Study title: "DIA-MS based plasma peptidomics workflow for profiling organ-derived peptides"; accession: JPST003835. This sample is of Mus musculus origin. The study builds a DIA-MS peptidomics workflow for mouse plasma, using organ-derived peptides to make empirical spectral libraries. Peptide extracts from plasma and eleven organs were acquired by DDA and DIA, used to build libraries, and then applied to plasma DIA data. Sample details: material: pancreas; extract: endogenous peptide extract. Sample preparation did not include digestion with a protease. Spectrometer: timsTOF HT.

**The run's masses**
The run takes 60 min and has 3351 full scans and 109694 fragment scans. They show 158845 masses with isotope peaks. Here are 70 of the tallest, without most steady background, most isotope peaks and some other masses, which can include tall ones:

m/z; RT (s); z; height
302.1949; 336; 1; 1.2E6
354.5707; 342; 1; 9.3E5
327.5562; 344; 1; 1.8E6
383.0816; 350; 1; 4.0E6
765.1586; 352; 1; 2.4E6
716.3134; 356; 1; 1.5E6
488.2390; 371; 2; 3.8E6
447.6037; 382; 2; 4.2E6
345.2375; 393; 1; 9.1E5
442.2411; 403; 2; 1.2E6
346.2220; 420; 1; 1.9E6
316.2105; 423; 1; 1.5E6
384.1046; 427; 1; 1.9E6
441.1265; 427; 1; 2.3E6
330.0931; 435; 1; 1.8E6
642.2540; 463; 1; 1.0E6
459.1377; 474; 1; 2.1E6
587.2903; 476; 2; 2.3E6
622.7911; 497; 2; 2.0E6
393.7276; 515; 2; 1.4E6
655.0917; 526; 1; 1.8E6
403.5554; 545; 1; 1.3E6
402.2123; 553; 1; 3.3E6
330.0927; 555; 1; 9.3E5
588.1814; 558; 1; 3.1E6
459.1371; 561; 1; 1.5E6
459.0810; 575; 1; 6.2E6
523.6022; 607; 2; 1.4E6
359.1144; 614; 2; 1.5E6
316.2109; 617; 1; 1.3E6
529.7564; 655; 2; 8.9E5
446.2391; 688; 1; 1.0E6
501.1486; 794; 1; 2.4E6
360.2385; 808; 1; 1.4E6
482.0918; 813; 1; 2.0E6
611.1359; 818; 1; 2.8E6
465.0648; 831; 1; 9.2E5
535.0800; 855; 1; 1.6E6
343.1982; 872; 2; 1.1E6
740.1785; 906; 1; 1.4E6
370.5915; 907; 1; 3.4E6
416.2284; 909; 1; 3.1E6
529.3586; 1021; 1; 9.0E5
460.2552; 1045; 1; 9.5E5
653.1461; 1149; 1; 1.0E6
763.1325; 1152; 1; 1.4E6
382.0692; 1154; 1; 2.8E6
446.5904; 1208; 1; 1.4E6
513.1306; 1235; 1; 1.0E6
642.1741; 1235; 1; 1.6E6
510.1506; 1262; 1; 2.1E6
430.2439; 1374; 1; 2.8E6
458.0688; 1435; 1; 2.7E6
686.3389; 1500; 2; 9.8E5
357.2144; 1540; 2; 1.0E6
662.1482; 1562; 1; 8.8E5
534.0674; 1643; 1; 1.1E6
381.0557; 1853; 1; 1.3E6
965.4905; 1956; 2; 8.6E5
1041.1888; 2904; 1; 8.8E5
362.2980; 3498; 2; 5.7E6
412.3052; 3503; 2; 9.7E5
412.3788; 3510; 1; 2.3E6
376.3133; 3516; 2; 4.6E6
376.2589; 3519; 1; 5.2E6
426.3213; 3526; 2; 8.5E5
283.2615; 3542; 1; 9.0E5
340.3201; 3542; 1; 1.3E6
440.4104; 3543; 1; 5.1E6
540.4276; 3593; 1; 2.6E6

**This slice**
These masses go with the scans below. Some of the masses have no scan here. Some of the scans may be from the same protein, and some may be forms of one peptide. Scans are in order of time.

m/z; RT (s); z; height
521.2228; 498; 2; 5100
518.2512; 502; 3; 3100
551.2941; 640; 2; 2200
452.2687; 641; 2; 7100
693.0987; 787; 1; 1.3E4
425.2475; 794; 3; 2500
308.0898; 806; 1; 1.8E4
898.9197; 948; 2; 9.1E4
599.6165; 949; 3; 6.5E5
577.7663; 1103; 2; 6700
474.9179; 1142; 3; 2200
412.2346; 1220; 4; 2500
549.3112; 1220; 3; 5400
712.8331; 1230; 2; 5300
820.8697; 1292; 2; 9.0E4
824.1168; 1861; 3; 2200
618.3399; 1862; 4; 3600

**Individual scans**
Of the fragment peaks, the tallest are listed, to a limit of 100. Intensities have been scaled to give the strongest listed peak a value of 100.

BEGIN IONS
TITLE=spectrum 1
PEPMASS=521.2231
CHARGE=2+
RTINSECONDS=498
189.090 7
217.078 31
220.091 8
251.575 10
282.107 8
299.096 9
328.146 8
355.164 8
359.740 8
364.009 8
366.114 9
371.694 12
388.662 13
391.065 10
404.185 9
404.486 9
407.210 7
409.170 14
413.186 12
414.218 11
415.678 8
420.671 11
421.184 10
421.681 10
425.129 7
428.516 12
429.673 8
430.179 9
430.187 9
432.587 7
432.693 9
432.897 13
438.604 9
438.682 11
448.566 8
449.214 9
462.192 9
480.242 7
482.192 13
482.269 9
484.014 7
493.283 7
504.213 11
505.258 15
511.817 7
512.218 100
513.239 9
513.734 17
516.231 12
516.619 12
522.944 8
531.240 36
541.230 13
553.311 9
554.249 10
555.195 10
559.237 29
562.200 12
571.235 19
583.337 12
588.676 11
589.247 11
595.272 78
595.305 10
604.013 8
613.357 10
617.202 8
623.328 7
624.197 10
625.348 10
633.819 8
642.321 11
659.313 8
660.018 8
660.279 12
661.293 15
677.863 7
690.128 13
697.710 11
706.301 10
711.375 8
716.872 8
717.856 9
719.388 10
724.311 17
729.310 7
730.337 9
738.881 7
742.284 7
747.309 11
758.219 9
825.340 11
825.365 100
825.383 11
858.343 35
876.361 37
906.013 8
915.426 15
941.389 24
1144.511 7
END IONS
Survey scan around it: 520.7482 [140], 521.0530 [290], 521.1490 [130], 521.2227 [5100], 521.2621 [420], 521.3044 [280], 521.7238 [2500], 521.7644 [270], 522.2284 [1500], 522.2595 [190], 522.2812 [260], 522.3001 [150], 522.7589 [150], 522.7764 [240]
Ions assigned: 480.242 = y4, 595.272 = y5, 724.311 = y6, 825.365 = y7, 413.186 = y7++, 217.078 = b2, 562.200 = b5, 747.309 = b7, 876.361 = b8, 438.682 = b8++, 706.301 = y6-H2O, 404.185 = y7-H2O++, 462.192 = y8-NH3++, 729.310 = b7-H2O, 858.343 = b8-H2O, 429.673 = b8-H2O++, 189.090 = a2, 512.218 = precursor-H2O++
Sequence: TDTEDKGEF
P(correct): 99%
Other contenders: nothing close
From: Fibrinogen alpha chain (Fga, E9PV24)

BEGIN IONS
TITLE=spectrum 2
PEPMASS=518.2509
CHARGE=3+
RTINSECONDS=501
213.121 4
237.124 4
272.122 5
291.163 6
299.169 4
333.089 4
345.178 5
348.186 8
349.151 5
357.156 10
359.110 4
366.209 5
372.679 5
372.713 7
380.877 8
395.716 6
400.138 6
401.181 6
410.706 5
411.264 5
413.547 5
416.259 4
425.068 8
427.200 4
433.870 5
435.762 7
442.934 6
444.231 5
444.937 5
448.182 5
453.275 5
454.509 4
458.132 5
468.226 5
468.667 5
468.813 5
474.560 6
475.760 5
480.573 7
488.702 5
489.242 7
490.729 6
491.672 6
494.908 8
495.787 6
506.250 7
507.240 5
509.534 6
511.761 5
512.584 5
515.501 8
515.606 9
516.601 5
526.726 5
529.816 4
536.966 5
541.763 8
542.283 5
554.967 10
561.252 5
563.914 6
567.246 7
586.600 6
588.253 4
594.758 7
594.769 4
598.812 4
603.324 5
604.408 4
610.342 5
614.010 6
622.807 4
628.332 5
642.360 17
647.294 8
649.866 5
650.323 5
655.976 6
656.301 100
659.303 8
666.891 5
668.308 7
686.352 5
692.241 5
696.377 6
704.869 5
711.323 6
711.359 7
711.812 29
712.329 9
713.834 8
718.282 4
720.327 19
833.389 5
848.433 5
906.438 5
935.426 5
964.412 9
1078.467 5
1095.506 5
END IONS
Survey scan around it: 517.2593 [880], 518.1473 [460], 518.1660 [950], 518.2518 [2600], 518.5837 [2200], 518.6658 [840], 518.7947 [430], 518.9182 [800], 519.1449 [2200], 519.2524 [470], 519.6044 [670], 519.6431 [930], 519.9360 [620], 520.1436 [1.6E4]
Ions assigned: 291.163 = y3, 348.186 = y4, 506.250 = y6, 468.226 = y10++, 541.763 = y11++, 656.301 = y14++, 720.327 = y15++, 299.169 = b3, 647.294 = y14-H2O++, 711.323 = y15-H2O++, 711.812 = y15-NH3++, 594.769 = b12-NH3++
Sequence: IQGGDFTRGDGTGGKS
P(correct): 99%
Other contenders: nothing close
From: Peptidyl-prolyl cis-trans isomerase B (Ppib, P24369)

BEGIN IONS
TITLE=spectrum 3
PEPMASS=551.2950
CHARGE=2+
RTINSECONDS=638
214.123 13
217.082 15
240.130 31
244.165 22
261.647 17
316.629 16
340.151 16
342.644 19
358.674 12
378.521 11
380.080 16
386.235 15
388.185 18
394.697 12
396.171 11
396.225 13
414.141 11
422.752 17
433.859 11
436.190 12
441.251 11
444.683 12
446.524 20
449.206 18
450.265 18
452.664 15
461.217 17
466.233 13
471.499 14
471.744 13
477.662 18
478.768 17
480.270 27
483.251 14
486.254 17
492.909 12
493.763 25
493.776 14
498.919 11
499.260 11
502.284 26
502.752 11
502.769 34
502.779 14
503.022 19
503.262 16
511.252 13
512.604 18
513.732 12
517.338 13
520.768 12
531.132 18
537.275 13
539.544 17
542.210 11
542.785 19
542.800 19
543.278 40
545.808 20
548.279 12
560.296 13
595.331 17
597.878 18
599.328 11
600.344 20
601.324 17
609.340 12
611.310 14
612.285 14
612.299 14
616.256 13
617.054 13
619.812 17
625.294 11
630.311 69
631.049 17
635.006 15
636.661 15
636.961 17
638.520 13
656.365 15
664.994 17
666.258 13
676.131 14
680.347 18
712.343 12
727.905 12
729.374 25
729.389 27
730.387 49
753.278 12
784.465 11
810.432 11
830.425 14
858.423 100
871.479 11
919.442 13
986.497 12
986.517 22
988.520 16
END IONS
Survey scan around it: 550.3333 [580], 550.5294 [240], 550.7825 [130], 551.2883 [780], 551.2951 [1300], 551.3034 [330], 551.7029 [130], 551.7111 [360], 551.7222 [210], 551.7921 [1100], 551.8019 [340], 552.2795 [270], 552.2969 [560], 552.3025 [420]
Ions assigned: 244.165 = y2, 601.324 = y5, 450.265 = y8++, 493.776 = y9++, 388.185 = b4, 630.311 = b6, 729.374 = b7, 858.423 = b8, 986.517 = b9, 493.763 = b9++, 483.251 = b5-H2O, 612.299 = b6-H2O, 830.425 = a8, 542.785 = precursor-NH3++, 486.254 = internal-EVEK
Sequence: DSGKIEVEKP
P(correct): 98%
Other contenders: nothing close
From: Peptidyl-prolyl cis-trans isomerase B (Ppib, P24369)

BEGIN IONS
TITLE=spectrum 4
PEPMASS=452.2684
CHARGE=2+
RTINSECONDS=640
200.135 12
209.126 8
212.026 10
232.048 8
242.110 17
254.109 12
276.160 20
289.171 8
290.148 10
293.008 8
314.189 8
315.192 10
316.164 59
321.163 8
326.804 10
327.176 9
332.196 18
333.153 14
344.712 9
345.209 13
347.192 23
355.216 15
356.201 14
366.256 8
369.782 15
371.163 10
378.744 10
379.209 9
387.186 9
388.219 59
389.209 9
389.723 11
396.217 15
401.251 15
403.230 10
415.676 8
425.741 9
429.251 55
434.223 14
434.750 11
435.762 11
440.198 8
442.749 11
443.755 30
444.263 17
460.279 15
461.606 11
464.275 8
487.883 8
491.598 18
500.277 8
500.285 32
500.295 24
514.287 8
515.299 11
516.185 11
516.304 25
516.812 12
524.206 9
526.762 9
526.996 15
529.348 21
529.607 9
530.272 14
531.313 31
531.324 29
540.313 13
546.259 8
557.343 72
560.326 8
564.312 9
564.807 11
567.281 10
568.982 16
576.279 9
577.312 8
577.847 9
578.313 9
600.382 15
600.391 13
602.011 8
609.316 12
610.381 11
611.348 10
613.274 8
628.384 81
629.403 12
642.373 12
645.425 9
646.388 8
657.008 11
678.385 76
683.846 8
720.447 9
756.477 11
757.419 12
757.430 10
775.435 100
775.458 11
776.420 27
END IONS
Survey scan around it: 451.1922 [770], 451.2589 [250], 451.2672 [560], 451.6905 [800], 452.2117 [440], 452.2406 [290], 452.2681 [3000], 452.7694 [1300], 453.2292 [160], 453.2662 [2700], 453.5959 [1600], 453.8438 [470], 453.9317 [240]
Ions assigned: 276.160 = y2, 347.192 = y3, 460.279 = y4, 531.313 = y5, 678.385 = y6, 775.435 = y7, 388.219 = y7++, 444.263 = b4, 557.343 = b5, 628.384 = b6, 756.477 = b7, 378.744 = b7++, 514.287 = y5-NH3, 757.419 = y7-H2O, 379.209 = y7-H2O++, 209.126 = b2-NH3, 355.216 = b3-H2O, 356.201 = b3-NH3, 540.313 = b5-NH3, 610.381 = b6-H2O, 611.348 = b6-NH3, 529.348 = a5, 600.391 = a6, 443.755 = precursor-NH3++, 316.164 = internal-PFA, 332.196 = internal-FAI, 429.251 = internal-PFAI, 500.285 = internal-PFAIA
Sequence: KPFAIAKE
P(correct): 99%
Other contenders: nothing close
From: Peptidyl-prolyl cis-trans isomerase B (Ppib, P24369)

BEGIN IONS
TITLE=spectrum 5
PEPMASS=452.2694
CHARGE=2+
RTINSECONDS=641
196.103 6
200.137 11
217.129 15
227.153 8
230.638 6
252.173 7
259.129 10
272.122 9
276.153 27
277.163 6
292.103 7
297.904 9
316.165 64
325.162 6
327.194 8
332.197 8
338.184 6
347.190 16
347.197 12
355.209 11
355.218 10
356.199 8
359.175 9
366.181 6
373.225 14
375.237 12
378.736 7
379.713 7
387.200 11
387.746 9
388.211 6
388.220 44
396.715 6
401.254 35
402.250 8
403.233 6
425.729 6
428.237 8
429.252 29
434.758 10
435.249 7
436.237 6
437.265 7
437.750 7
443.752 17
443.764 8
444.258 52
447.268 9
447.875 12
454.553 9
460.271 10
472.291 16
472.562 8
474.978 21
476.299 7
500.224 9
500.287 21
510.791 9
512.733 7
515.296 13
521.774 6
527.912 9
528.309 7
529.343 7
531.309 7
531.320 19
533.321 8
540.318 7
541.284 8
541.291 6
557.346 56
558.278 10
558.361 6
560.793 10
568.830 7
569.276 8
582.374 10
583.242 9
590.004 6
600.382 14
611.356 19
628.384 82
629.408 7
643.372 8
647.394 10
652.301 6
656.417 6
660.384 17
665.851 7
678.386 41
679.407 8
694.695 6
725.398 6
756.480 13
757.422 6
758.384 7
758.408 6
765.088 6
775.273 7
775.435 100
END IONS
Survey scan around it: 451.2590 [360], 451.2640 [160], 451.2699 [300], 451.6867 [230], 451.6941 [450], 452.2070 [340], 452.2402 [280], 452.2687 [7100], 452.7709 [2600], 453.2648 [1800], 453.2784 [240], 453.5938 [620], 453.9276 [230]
Same precursor as scan 4 and at about the same time. The peaks in common include that scan's b7++, y2, y3, y4, y5, y6, y7 and y7++.
Ions assigned: 276.153 = y2, 347.190 = y3, 460.271 = y4, 230.638 = y4++, 531.309 = y5, 678.386 = y6, 775.435 = y7, 388.220 = y7++, 373.225 = b3, 444.258 = b4, 557.346 = b5, 628.384 = b6, 756.480 = b7, 378.736 = b7++, 259.129 = y2-NH3, 660.384 = y6-H2O, 757.422 = y7-H2O, 758.408 = y7-NH3, 379.713 = y7-NH3++, 355.209 = b3-H2O, 356.199 = b3-NH3, 540.318 = b5-NH3, 611.356 = b6-NH3, 600.382 = a6, 443.752 = precursor-NH3++, 200.137 = internal-AK, 316.165 = internal-PFA, 332.197 = internal-FAI, 403.233 = internal-FAIA, 500.287 = internal-PFAIA
Sequence: KPFAIAKE
P(correct): 99%
Other contenders: nothing close
From: Peptidyl-prolyl cis-trans isomerase B (Ppib, P24369)

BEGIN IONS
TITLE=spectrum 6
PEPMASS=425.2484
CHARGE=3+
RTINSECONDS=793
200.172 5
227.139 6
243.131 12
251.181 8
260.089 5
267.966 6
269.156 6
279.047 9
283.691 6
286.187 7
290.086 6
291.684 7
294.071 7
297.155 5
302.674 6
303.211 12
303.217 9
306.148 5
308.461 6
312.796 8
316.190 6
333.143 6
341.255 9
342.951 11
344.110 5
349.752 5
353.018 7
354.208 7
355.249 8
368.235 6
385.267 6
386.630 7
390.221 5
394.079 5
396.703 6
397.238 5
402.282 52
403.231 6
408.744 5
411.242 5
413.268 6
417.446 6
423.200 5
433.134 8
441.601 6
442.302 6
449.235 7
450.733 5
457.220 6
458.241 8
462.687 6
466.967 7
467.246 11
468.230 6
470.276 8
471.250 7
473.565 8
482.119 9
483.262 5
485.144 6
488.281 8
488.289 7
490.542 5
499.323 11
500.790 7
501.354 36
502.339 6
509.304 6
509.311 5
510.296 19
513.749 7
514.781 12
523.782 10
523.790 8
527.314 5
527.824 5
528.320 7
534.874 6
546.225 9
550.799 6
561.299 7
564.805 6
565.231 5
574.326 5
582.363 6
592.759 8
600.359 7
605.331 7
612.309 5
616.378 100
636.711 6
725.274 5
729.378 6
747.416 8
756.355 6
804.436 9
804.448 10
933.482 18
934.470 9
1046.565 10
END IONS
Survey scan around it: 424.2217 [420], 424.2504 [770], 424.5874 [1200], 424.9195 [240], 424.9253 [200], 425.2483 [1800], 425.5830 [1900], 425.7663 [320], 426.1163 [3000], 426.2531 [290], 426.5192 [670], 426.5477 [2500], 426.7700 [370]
Ions assigned: 303.211 = y2, 402.282 = y3, 501.354 = y4, 251.181 = y4++, 616.378 = y5, 747.416 = y6, 804.436 = y7, 933.482 = y8, 467.246 = y8++, 1046.565 = y9, 523.790 = y9++, 341.255 = b3, 527.314 = b5, 286.187 = y2-NH3, 458.241 = y8-H2O++, 514.781 = y9-H2O++, 564.805 = y10-NH3++, 227.139 = b4-NH3++, 509.311 = b5-H2O, 510.296 = b5-NH3, 756.355 = b7-NH3, 200.172 = a2, 499.323 = a5, 470.276 = internal-DVVR
Sequence: KVLEGMDVVRK
P(correct): 99%
Other contenders: nothing close
From: Peptidyl-prolyl cis-trans isomerase B (Ppib, P24369)

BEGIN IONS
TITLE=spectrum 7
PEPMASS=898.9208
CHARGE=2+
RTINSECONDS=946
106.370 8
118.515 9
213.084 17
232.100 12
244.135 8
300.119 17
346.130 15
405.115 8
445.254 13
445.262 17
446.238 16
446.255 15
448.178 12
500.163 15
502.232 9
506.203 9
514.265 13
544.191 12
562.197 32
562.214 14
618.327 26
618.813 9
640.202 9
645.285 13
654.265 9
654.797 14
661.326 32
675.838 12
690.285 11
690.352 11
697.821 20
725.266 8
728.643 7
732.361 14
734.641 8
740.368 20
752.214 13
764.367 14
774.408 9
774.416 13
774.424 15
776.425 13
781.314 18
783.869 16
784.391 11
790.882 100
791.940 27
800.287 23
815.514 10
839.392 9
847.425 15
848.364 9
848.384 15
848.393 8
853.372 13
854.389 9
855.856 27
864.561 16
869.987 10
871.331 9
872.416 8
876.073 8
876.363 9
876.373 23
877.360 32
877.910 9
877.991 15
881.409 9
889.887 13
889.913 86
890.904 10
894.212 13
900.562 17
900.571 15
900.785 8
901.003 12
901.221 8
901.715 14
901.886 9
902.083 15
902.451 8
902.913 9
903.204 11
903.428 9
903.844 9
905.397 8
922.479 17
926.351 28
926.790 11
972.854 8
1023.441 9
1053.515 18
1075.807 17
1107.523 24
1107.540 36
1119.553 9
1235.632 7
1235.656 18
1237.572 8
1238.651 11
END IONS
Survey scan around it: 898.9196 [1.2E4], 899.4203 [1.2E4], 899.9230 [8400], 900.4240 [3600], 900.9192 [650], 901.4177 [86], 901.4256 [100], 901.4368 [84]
Against scan 1, this peptide measures about 755.40 Da heavier. The peaks in common include that scan's b5 and b8. Moved by the same mass, divided by the ion's charge: scan 1's y4 to 1235.632 (y12 here), y7++ to 790.882 (y15++ here).
Ions assigned: 445.254 = y5, 661.326 = y7, 774.408 = y8, 1107.540 = y11, 1235.632 = y12, 618.327 = y12++, 675.838 = y13++, 740.368 = y14++, 790.882 = y15++, 848.393 = y16++, 562.197 = b5, 690.285 = b6, 876.363 = b8, 1023.441 = b9, 839.392 = y16-H2O++, 300.119 = b3-H2O, 544.191 = b5-H2O, 848.364 = a8, 889.913 = precursor-H2O++
Sequence: TDTEDKGEFLSEGGGVR
P(correct): 99%
Other contenders: nothing close
From: Fibrinogen alpha chain (Fga, E9PV24)

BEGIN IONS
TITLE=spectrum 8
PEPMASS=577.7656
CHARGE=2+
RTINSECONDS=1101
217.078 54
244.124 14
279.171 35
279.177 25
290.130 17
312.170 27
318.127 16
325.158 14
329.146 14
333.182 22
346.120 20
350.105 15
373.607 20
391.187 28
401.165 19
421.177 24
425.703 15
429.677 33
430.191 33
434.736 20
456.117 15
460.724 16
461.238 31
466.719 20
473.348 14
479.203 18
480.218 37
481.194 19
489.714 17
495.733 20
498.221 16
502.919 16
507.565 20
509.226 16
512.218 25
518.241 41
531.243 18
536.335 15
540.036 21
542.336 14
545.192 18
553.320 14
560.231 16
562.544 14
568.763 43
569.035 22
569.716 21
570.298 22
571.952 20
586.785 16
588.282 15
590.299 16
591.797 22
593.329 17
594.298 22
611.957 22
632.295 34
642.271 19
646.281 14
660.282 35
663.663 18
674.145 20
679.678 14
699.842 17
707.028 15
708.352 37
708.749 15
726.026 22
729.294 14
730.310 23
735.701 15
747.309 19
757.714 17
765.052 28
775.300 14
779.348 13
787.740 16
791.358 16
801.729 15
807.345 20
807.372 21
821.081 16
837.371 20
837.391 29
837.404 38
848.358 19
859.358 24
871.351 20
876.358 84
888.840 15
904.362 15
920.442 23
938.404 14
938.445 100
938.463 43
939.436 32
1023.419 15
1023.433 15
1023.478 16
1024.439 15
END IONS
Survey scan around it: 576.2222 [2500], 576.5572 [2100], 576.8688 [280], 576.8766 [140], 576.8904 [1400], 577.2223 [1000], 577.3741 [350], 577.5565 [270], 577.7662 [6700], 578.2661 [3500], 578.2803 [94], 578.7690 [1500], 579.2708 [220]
Compared with scan 1, this peptide measures about 113.08 Da heavier. Recurring here: that scan's b2, b7 and b8. Moved by the same mass: that scan's y4 to 593.329 (y5 here), y5 to 708.352 (y6 here), y6 to 837.404 (y7 here), y7 to 938.445 (y8 here).
Ions assigned: 279.171 = y2, 593.329 = y5, 708.352 = y6, 837.404 = y7, 938.445 = y8, 217.078 = b2, 318.127 = b3, 747.309 = b7, 876.358 = b8, 1023.433 = b9, 512.218 = b9++, 920.442 = y8-H2O, 460.724 = y8-H2O++, 518.241 = y9-H2O++, 729.294 = b7-H2O, 429.677 = b8-H2O++, 290.130 = a3, 848.358 = a8, 568.763 = precursor-H2O++, 430.191 = internal-EDKG, 1024.439 = b9 isotope
Sequence: TDTEDKGEFL
P(correct): 99%
Other contenders: nothing close
From: Fibrinogen alpha chain (Fga, E9PV24)

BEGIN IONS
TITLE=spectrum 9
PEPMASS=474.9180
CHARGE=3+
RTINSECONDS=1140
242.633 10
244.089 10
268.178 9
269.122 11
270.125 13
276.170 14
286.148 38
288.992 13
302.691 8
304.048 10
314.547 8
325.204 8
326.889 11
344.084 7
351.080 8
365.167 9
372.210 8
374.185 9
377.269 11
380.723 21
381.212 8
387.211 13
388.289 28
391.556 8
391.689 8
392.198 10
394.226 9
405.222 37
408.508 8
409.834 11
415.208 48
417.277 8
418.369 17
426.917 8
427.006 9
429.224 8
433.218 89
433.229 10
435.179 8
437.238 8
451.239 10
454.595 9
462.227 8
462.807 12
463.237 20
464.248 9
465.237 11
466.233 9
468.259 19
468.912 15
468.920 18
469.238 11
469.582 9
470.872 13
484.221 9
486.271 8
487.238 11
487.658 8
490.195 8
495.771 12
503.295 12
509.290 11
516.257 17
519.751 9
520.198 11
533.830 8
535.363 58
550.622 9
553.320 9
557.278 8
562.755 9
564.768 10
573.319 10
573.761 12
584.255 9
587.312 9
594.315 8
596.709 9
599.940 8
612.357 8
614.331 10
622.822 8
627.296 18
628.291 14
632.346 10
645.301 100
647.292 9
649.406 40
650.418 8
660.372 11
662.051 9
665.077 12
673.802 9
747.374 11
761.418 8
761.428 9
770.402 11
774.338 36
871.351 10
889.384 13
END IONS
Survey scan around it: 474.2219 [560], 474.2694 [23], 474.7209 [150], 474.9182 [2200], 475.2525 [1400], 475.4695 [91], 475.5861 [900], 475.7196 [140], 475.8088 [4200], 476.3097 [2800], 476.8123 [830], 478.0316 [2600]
Ions assigned: 388.289 = y3, 535.363 = y4, 649.406 = y5, 325.204 = y5++, 495.771 = y8++, 286.148 = b2, 433.218 = b3, 645.301 = b5, 774.338 = b6, 761.418 = y6-NH3, 380.723 = y6-H2O++, 381.212 = y6-NH3++, 269.122 = b2-NH3, 415.208 = b3-H2O, 627.296 = b5-H2O, 871.351 = b7-NH3, 573.761 = b9-NH3++, 405.222 = a3, 468.912 = precursor-H2O+++, 469.238 = precursor-NH3+++, 276.170 = internal-FK, 503.295 = internal-NFKL, 516.257 = internal-RFPD
Sequence: ERFPDENFKLK
P(correct): 99%
Other contenders: nothing close
From: Peptidyl-prolyl cis-trans isomerase B (Ppib, P24369)

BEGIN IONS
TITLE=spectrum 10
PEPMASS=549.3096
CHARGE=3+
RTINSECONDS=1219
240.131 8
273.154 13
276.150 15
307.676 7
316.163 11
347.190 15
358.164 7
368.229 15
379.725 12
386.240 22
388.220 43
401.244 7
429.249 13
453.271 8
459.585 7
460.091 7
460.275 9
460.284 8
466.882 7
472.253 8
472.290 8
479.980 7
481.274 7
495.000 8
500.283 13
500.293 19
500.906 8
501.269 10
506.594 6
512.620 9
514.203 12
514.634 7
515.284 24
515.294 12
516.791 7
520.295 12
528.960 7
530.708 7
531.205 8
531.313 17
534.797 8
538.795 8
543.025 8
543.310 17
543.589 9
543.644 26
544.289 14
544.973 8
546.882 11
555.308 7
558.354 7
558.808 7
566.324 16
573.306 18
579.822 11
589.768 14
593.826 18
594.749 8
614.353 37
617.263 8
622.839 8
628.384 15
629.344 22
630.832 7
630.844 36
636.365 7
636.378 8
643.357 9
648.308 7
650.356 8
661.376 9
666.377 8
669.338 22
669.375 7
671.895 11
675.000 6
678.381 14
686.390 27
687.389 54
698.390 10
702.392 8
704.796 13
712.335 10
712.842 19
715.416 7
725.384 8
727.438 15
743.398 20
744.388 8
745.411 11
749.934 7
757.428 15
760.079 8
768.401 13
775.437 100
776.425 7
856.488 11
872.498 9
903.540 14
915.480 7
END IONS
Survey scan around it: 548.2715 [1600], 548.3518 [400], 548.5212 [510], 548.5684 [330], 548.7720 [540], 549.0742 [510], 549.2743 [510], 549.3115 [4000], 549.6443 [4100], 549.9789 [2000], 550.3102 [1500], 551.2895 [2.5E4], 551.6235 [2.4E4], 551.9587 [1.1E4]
Against scan 5, the neutral mass is about 742.38 Da heavier. The peaks in common include scan 5's y2, y3, y4, y5, y6, y7 and y7++. Shifted by that mass, divided by the ion's charge: that scan's b7++ to 749.934 (b14++ here).
Ions assigned: 276.150 = y2, 347.190 = y3, 460.275 = y4, 531.313 = y5, 678.381 = y6, 775.437 = y7, 388.220 = y7++, 903.540 = y8, 516.791 = y9++, 566.324 = y10++, 630.844 = y11++, 687.389 = y12++, 520.295 = y14+++, 273.154 = b3, 386.240 = b4, 515.284 = b5, 614.353 = b6, 307.676 = b6++, 743.398 = b7, 593.826 = b11++, 749.934 = b14++, 757.428 = y7-H2O, 368.229 = b4-H2O, 725.384 = b7-H2O, 543.310 = precursor-H2O+++, 543.644 = precursor-NH3+++, 316.163 = internal-PFA, 429.249 = internal-PFAI, 500.283 = internal-PFAIA, 628.384 = internal-PFAIAK
Sequence: SGKIEVEKPFAIAKE
P(correct): 99%
Other contenders: nothing close
From: Peptidyl-prolyl cis-trans isomerase B (Ppib, P24369)

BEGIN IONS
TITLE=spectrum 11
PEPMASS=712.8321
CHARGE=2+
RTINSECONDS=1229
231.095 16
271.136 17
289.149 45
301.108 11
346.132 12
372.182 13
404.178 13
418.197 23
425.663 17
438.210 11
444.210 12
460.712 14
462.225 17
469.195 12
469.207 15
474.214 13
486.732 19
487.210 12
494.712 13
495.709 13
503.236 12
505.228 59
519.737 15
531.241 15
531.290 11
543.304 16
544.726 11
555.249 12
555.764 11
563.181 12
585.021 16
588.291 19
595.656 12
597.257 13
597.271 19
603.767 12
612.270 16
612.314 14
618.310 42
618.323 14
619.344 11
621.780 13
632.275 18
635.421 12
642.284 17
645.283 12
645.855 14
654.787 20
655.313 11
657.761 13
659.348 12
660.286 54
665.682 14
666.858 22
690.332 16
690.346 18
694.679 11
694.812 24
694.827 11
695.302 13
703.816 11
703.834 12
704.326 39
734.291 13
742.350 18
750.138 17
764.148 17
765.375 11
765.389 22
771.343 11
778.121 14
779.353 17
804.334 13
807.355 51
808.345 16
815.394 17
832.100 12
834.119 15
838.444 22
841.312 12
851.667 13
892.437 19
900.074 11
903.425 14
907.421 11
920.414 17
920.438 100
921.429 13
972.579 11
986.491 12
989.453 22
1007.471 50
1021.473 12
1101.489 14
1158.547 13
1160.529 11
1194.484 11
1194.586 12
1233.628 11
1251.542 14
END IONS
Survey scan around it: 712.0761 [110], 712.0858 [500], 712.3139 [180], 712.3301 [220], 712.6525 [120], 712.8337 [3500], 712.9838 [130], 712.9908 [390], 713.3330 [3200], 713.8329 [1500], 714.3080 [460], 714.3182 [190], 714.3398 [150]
Ions assigned: 289.149 = y4, 418.197 = y5, 505.228 = y6, 618.310 = y7, 765.375 = y8, 231.095 = b2, 474.214 = b4, 531.241 = b5, 660.286 = b6, 807.355 = b7, 404.178 = b7++, 920.438 = b8, 1007.471 = b9, 597.271 = b11++, 487.210 = y6-H2O, 642.284 = b6-H2O, 903.425 = b8-NH3, 989.453 = b9-H2O, 645.283 = b13-H2O++, 779.353 = a7, 892.437 = a8, 703.834 = precursor-H2O++, 704.326 = precursor-NH3++
Sequence: TEDKGEFLSEGGGV
P(correct): 99%
Other contenders: nothing close
From: Fibrinogen alpha chain (Fga, E9PV24)

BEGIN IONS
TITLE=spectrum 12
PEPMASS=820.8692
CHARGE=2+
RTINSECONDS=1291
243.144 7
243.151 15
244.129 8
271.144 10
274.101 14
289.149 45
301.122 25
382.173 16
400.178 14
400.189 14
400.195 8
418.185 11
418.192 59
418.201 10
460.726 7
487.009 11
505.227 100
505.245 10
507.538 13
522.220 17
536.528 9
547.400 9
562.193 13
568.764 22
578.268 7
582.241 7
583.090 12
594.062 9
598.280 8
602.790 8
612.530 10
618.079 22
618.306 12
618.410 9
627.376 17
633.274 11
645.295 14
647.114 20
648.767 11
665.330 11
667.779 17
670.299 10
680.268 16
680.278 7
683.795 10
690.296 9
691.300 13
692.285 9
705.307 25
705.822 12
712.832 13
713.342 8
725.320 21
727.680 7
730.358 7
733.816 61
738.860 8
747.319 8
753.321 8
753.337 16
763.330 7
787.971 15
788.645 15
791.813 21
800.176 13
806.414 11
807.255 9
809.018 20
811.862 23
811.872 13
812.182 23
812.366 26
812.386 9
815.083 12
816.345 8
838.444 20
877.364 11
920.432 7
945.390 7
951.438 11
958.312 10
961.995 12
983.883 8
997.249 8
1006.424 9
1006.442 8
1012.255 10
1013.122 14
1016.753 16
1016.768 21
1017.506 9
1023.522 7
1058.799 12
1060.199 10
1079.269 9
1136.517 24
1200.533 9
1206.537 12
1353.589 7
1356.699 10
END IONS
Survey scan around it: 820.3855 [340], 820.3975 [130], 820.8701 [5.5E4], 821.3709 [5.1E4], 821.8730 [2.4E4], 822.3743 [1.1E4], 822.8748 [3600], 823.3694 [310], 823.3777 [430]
Relative to scan 7, the neutral mass is about 156.10 Da lighter. Recurring here: that scan's b5 and b6. Shifted by that mass, divided by the ion's charge: that scan's y5 to 289.149 (y4 here), y7 to 505.227 (y6 here), y8 to 618.306 (y7 here), y11 to 951.438 (y10 here), y15++ to 712.832 (y14++ here).
Ions assigned: 289.149 = y4, 418.192 = y5, 505.227 = y6, 618.306 = y7, 951.438 = y10, 712.832 = y14++, 562.193 = b5, 690.296 = b6, 747.319 = b7, 1136.517 = b10, 568.764 = b10++, 705.307 = b13++, 733.816 = b14++, 400.178 = y5-H2O, 1206.537 = b11-NH3, 667.779 = b12-H2O++, 753.321 = b15-H2O++, 811.862 = precursor-H2O++, 812.366 = precursor-NH3++, 274.101 = internal-SEG
Sequence: TDTEDKGEFLSEGGGV
P(correct): 99%
Other contenders: nothing close
From: Fibrinogen alpha chain (Fga, E9PV24)

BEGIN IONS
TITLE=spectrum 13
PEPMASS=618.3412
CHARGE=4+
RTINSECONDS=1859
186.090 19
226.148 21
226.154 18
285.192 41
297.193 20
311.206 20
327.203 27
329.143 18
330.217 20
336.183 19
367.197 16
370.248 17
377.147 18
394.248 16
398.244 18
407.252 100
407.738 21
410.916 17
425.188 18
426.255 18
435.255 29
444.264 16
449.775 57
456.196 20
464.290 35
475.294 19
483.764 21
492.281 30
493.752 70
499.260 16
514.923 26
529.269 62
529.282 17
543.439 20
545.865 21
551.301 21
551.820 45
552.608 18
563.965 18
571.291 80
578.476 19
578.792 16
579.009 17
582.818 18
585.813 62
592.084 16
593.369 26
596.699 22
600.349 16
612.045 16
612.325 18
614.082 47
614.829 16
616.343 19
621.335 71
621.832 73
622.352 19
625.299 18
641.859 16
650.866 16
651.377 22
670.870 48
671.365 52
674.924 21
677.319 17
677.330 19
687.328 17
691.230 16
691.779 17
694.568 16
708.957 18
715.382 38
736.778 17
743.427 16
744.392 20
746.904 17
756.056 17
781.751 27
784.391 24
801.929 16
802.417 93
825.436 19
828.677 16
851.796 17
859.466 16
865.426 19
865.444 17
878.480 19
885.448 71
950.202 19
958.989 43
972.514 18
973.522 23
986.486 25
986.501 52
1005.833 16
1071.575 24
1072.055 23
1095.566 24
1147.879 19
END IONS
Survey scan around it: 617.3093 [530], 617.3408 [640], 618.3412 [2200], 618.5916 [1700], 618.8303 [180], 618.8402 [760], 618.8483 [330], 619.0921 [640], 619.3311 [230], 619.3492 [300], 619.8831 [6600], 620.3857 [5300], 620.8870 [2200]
Ions assigned: 367.197 = y3, 571.291 = y5, 885.448 = y8, 986.501 = y9, 493.752 = y9++, 529.269 = y10++, 585.813 = y11++, 621.335 = y12++, 670.870 = y13++, 744.392 = y14++, 958.989 = y18++, 1071.575 = y20++, 435.255 = b8++, 492.281 = b9++, 650.866 = b12++, 612.325 = y12-H2O++, 311.206 = b3-H2O, 426.255 = b8-H2O++, 483.764 = b9-NH3++, 641.859 = b12-H2O++, 614.082 = precursor-NH3++++, 327.203 = internal-PKT, 329.143 = internal-VDN, 377.147 = internal-DNF, 621.832 = y12++ isotope, 671.365 = y13++ isotope
Sequence: KTVPKTVDNFVALATGEKGFGYK
P(correct): 99%
Other contenders: nothing close
From: Peptidyl-prolyl cis-trans isomerase B (Ppib, P24369)

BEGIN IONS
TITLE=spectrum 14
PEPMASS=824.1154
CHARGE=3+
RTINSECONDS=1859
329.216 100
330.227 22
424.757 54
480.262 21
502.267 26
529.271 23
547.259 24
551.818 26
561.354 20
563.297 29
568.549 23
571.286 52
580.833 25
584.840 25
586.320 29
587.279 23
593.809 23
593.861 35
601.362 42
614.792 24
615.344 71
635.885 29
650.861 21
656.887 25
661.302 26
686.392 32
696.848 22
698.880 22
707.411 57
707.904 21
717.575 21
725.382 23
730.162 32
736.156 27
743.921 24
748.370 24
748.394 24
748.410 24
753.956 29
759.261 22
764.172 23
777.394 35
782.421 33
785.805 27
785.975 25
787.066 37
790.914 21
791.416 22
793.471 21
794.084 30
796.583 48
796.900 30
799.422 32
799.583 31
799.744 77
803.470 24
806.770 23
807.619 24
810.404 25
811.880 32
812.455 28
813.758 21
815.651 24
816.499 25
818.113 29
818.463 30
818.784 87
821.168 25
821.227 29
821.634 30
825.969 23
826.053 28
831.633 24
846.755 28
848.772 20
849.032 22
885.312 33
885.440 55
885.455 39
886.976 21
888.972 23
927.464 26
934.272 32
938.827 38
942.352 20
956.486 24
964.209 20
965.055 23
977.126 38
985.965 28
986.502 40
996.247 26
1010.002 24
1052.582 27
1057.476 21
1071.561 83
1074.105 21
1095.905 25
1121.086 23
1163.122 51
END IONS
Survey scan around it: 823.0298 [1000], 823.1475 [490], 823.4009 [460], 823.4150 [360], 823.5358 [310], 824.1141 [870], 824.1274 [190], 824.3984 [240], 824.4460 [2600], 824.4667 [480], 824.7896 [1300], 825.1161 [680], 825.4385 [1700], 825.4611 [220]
Same neutral mass as scan 13, at another charge and at about the same time. The peaks in common include that scan's b12++, y5, y8, y9, y10++ and y20++.
Ions assigned: 571.286 = y5, 885.440 = y8, 986.502 = y9, 529.271 = y10++, 1071.561 = y20++, 1121.086 = y21++, 329.216 = b3, 615.344 = b11++, 650.861 = b12++, 707.411 = b13++, 1052.582 = b20++, 810.404 = y7-H2O, 1163.122 = y22-NH3++, 818.113 = precursor-H2O+++
Sequence: KTVPKTVDNFVALATGEKGFGYK
P(correct): 90%
Other contenders: nothing close
From: Peptidyl-prolyl cis-trans isomerase B (Ppib, P24369)

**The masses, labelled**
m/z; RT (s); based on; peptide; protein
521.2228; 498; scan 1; TDTEDKGEF; Fga
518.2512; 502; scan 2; IQGGDFTRGDGTGGKS; Ppib
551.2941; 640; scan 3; DSGKIEVEKP; Ppib
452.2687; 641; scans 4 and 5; KPFAIAKE; Ppib
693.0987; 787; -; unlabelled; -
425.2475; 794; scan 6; KVLEGMDVVRK; Ppib
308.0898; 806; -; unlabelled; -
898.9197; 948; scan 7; TDTEDKGEFLSEGGGVR; Fga
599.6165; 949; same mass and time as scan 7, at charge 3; TDTEDKGEFLSEGGGVR; Fga
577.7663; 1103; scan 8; TDTEDKGEFL; Fga
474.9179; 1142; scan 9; ERFPDENFKLK; Ppib
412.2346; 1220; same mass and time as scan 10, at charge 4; SGKIEVEKPFAIAKE; Ppib
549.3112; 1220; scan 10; SGKIEVEKPFAIAKE; Ppib
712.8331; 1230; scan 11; TEDKGEFLSEGGGV; Fga
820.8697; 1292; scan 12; TDTEDKGEFLSEGGGV; Fga
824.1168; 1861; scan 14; KTVPKTVDNFVALATGEKGFGYK; Ppib
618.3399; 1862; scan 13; KTVPKTVDNFVALATGEKGFGYK; Ppib

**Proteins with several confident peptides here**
- Scans 1, 7, 8, 11 and 12: 5 peptides of Fibrinogen alpha chain (Fga, E9PV24). These scans cover residues 20-36 of its 789 residues.
- Scans 2, 3, 4, 5, 6, 9, 10, 13 and 14: 7 peptides of Peptidyl-prolyl cis-trans isomerase B (Ppib, P24369). These scans cover residues 67-89, 102-117, 121-131, 171-181 and 201-216 of its 216 residues.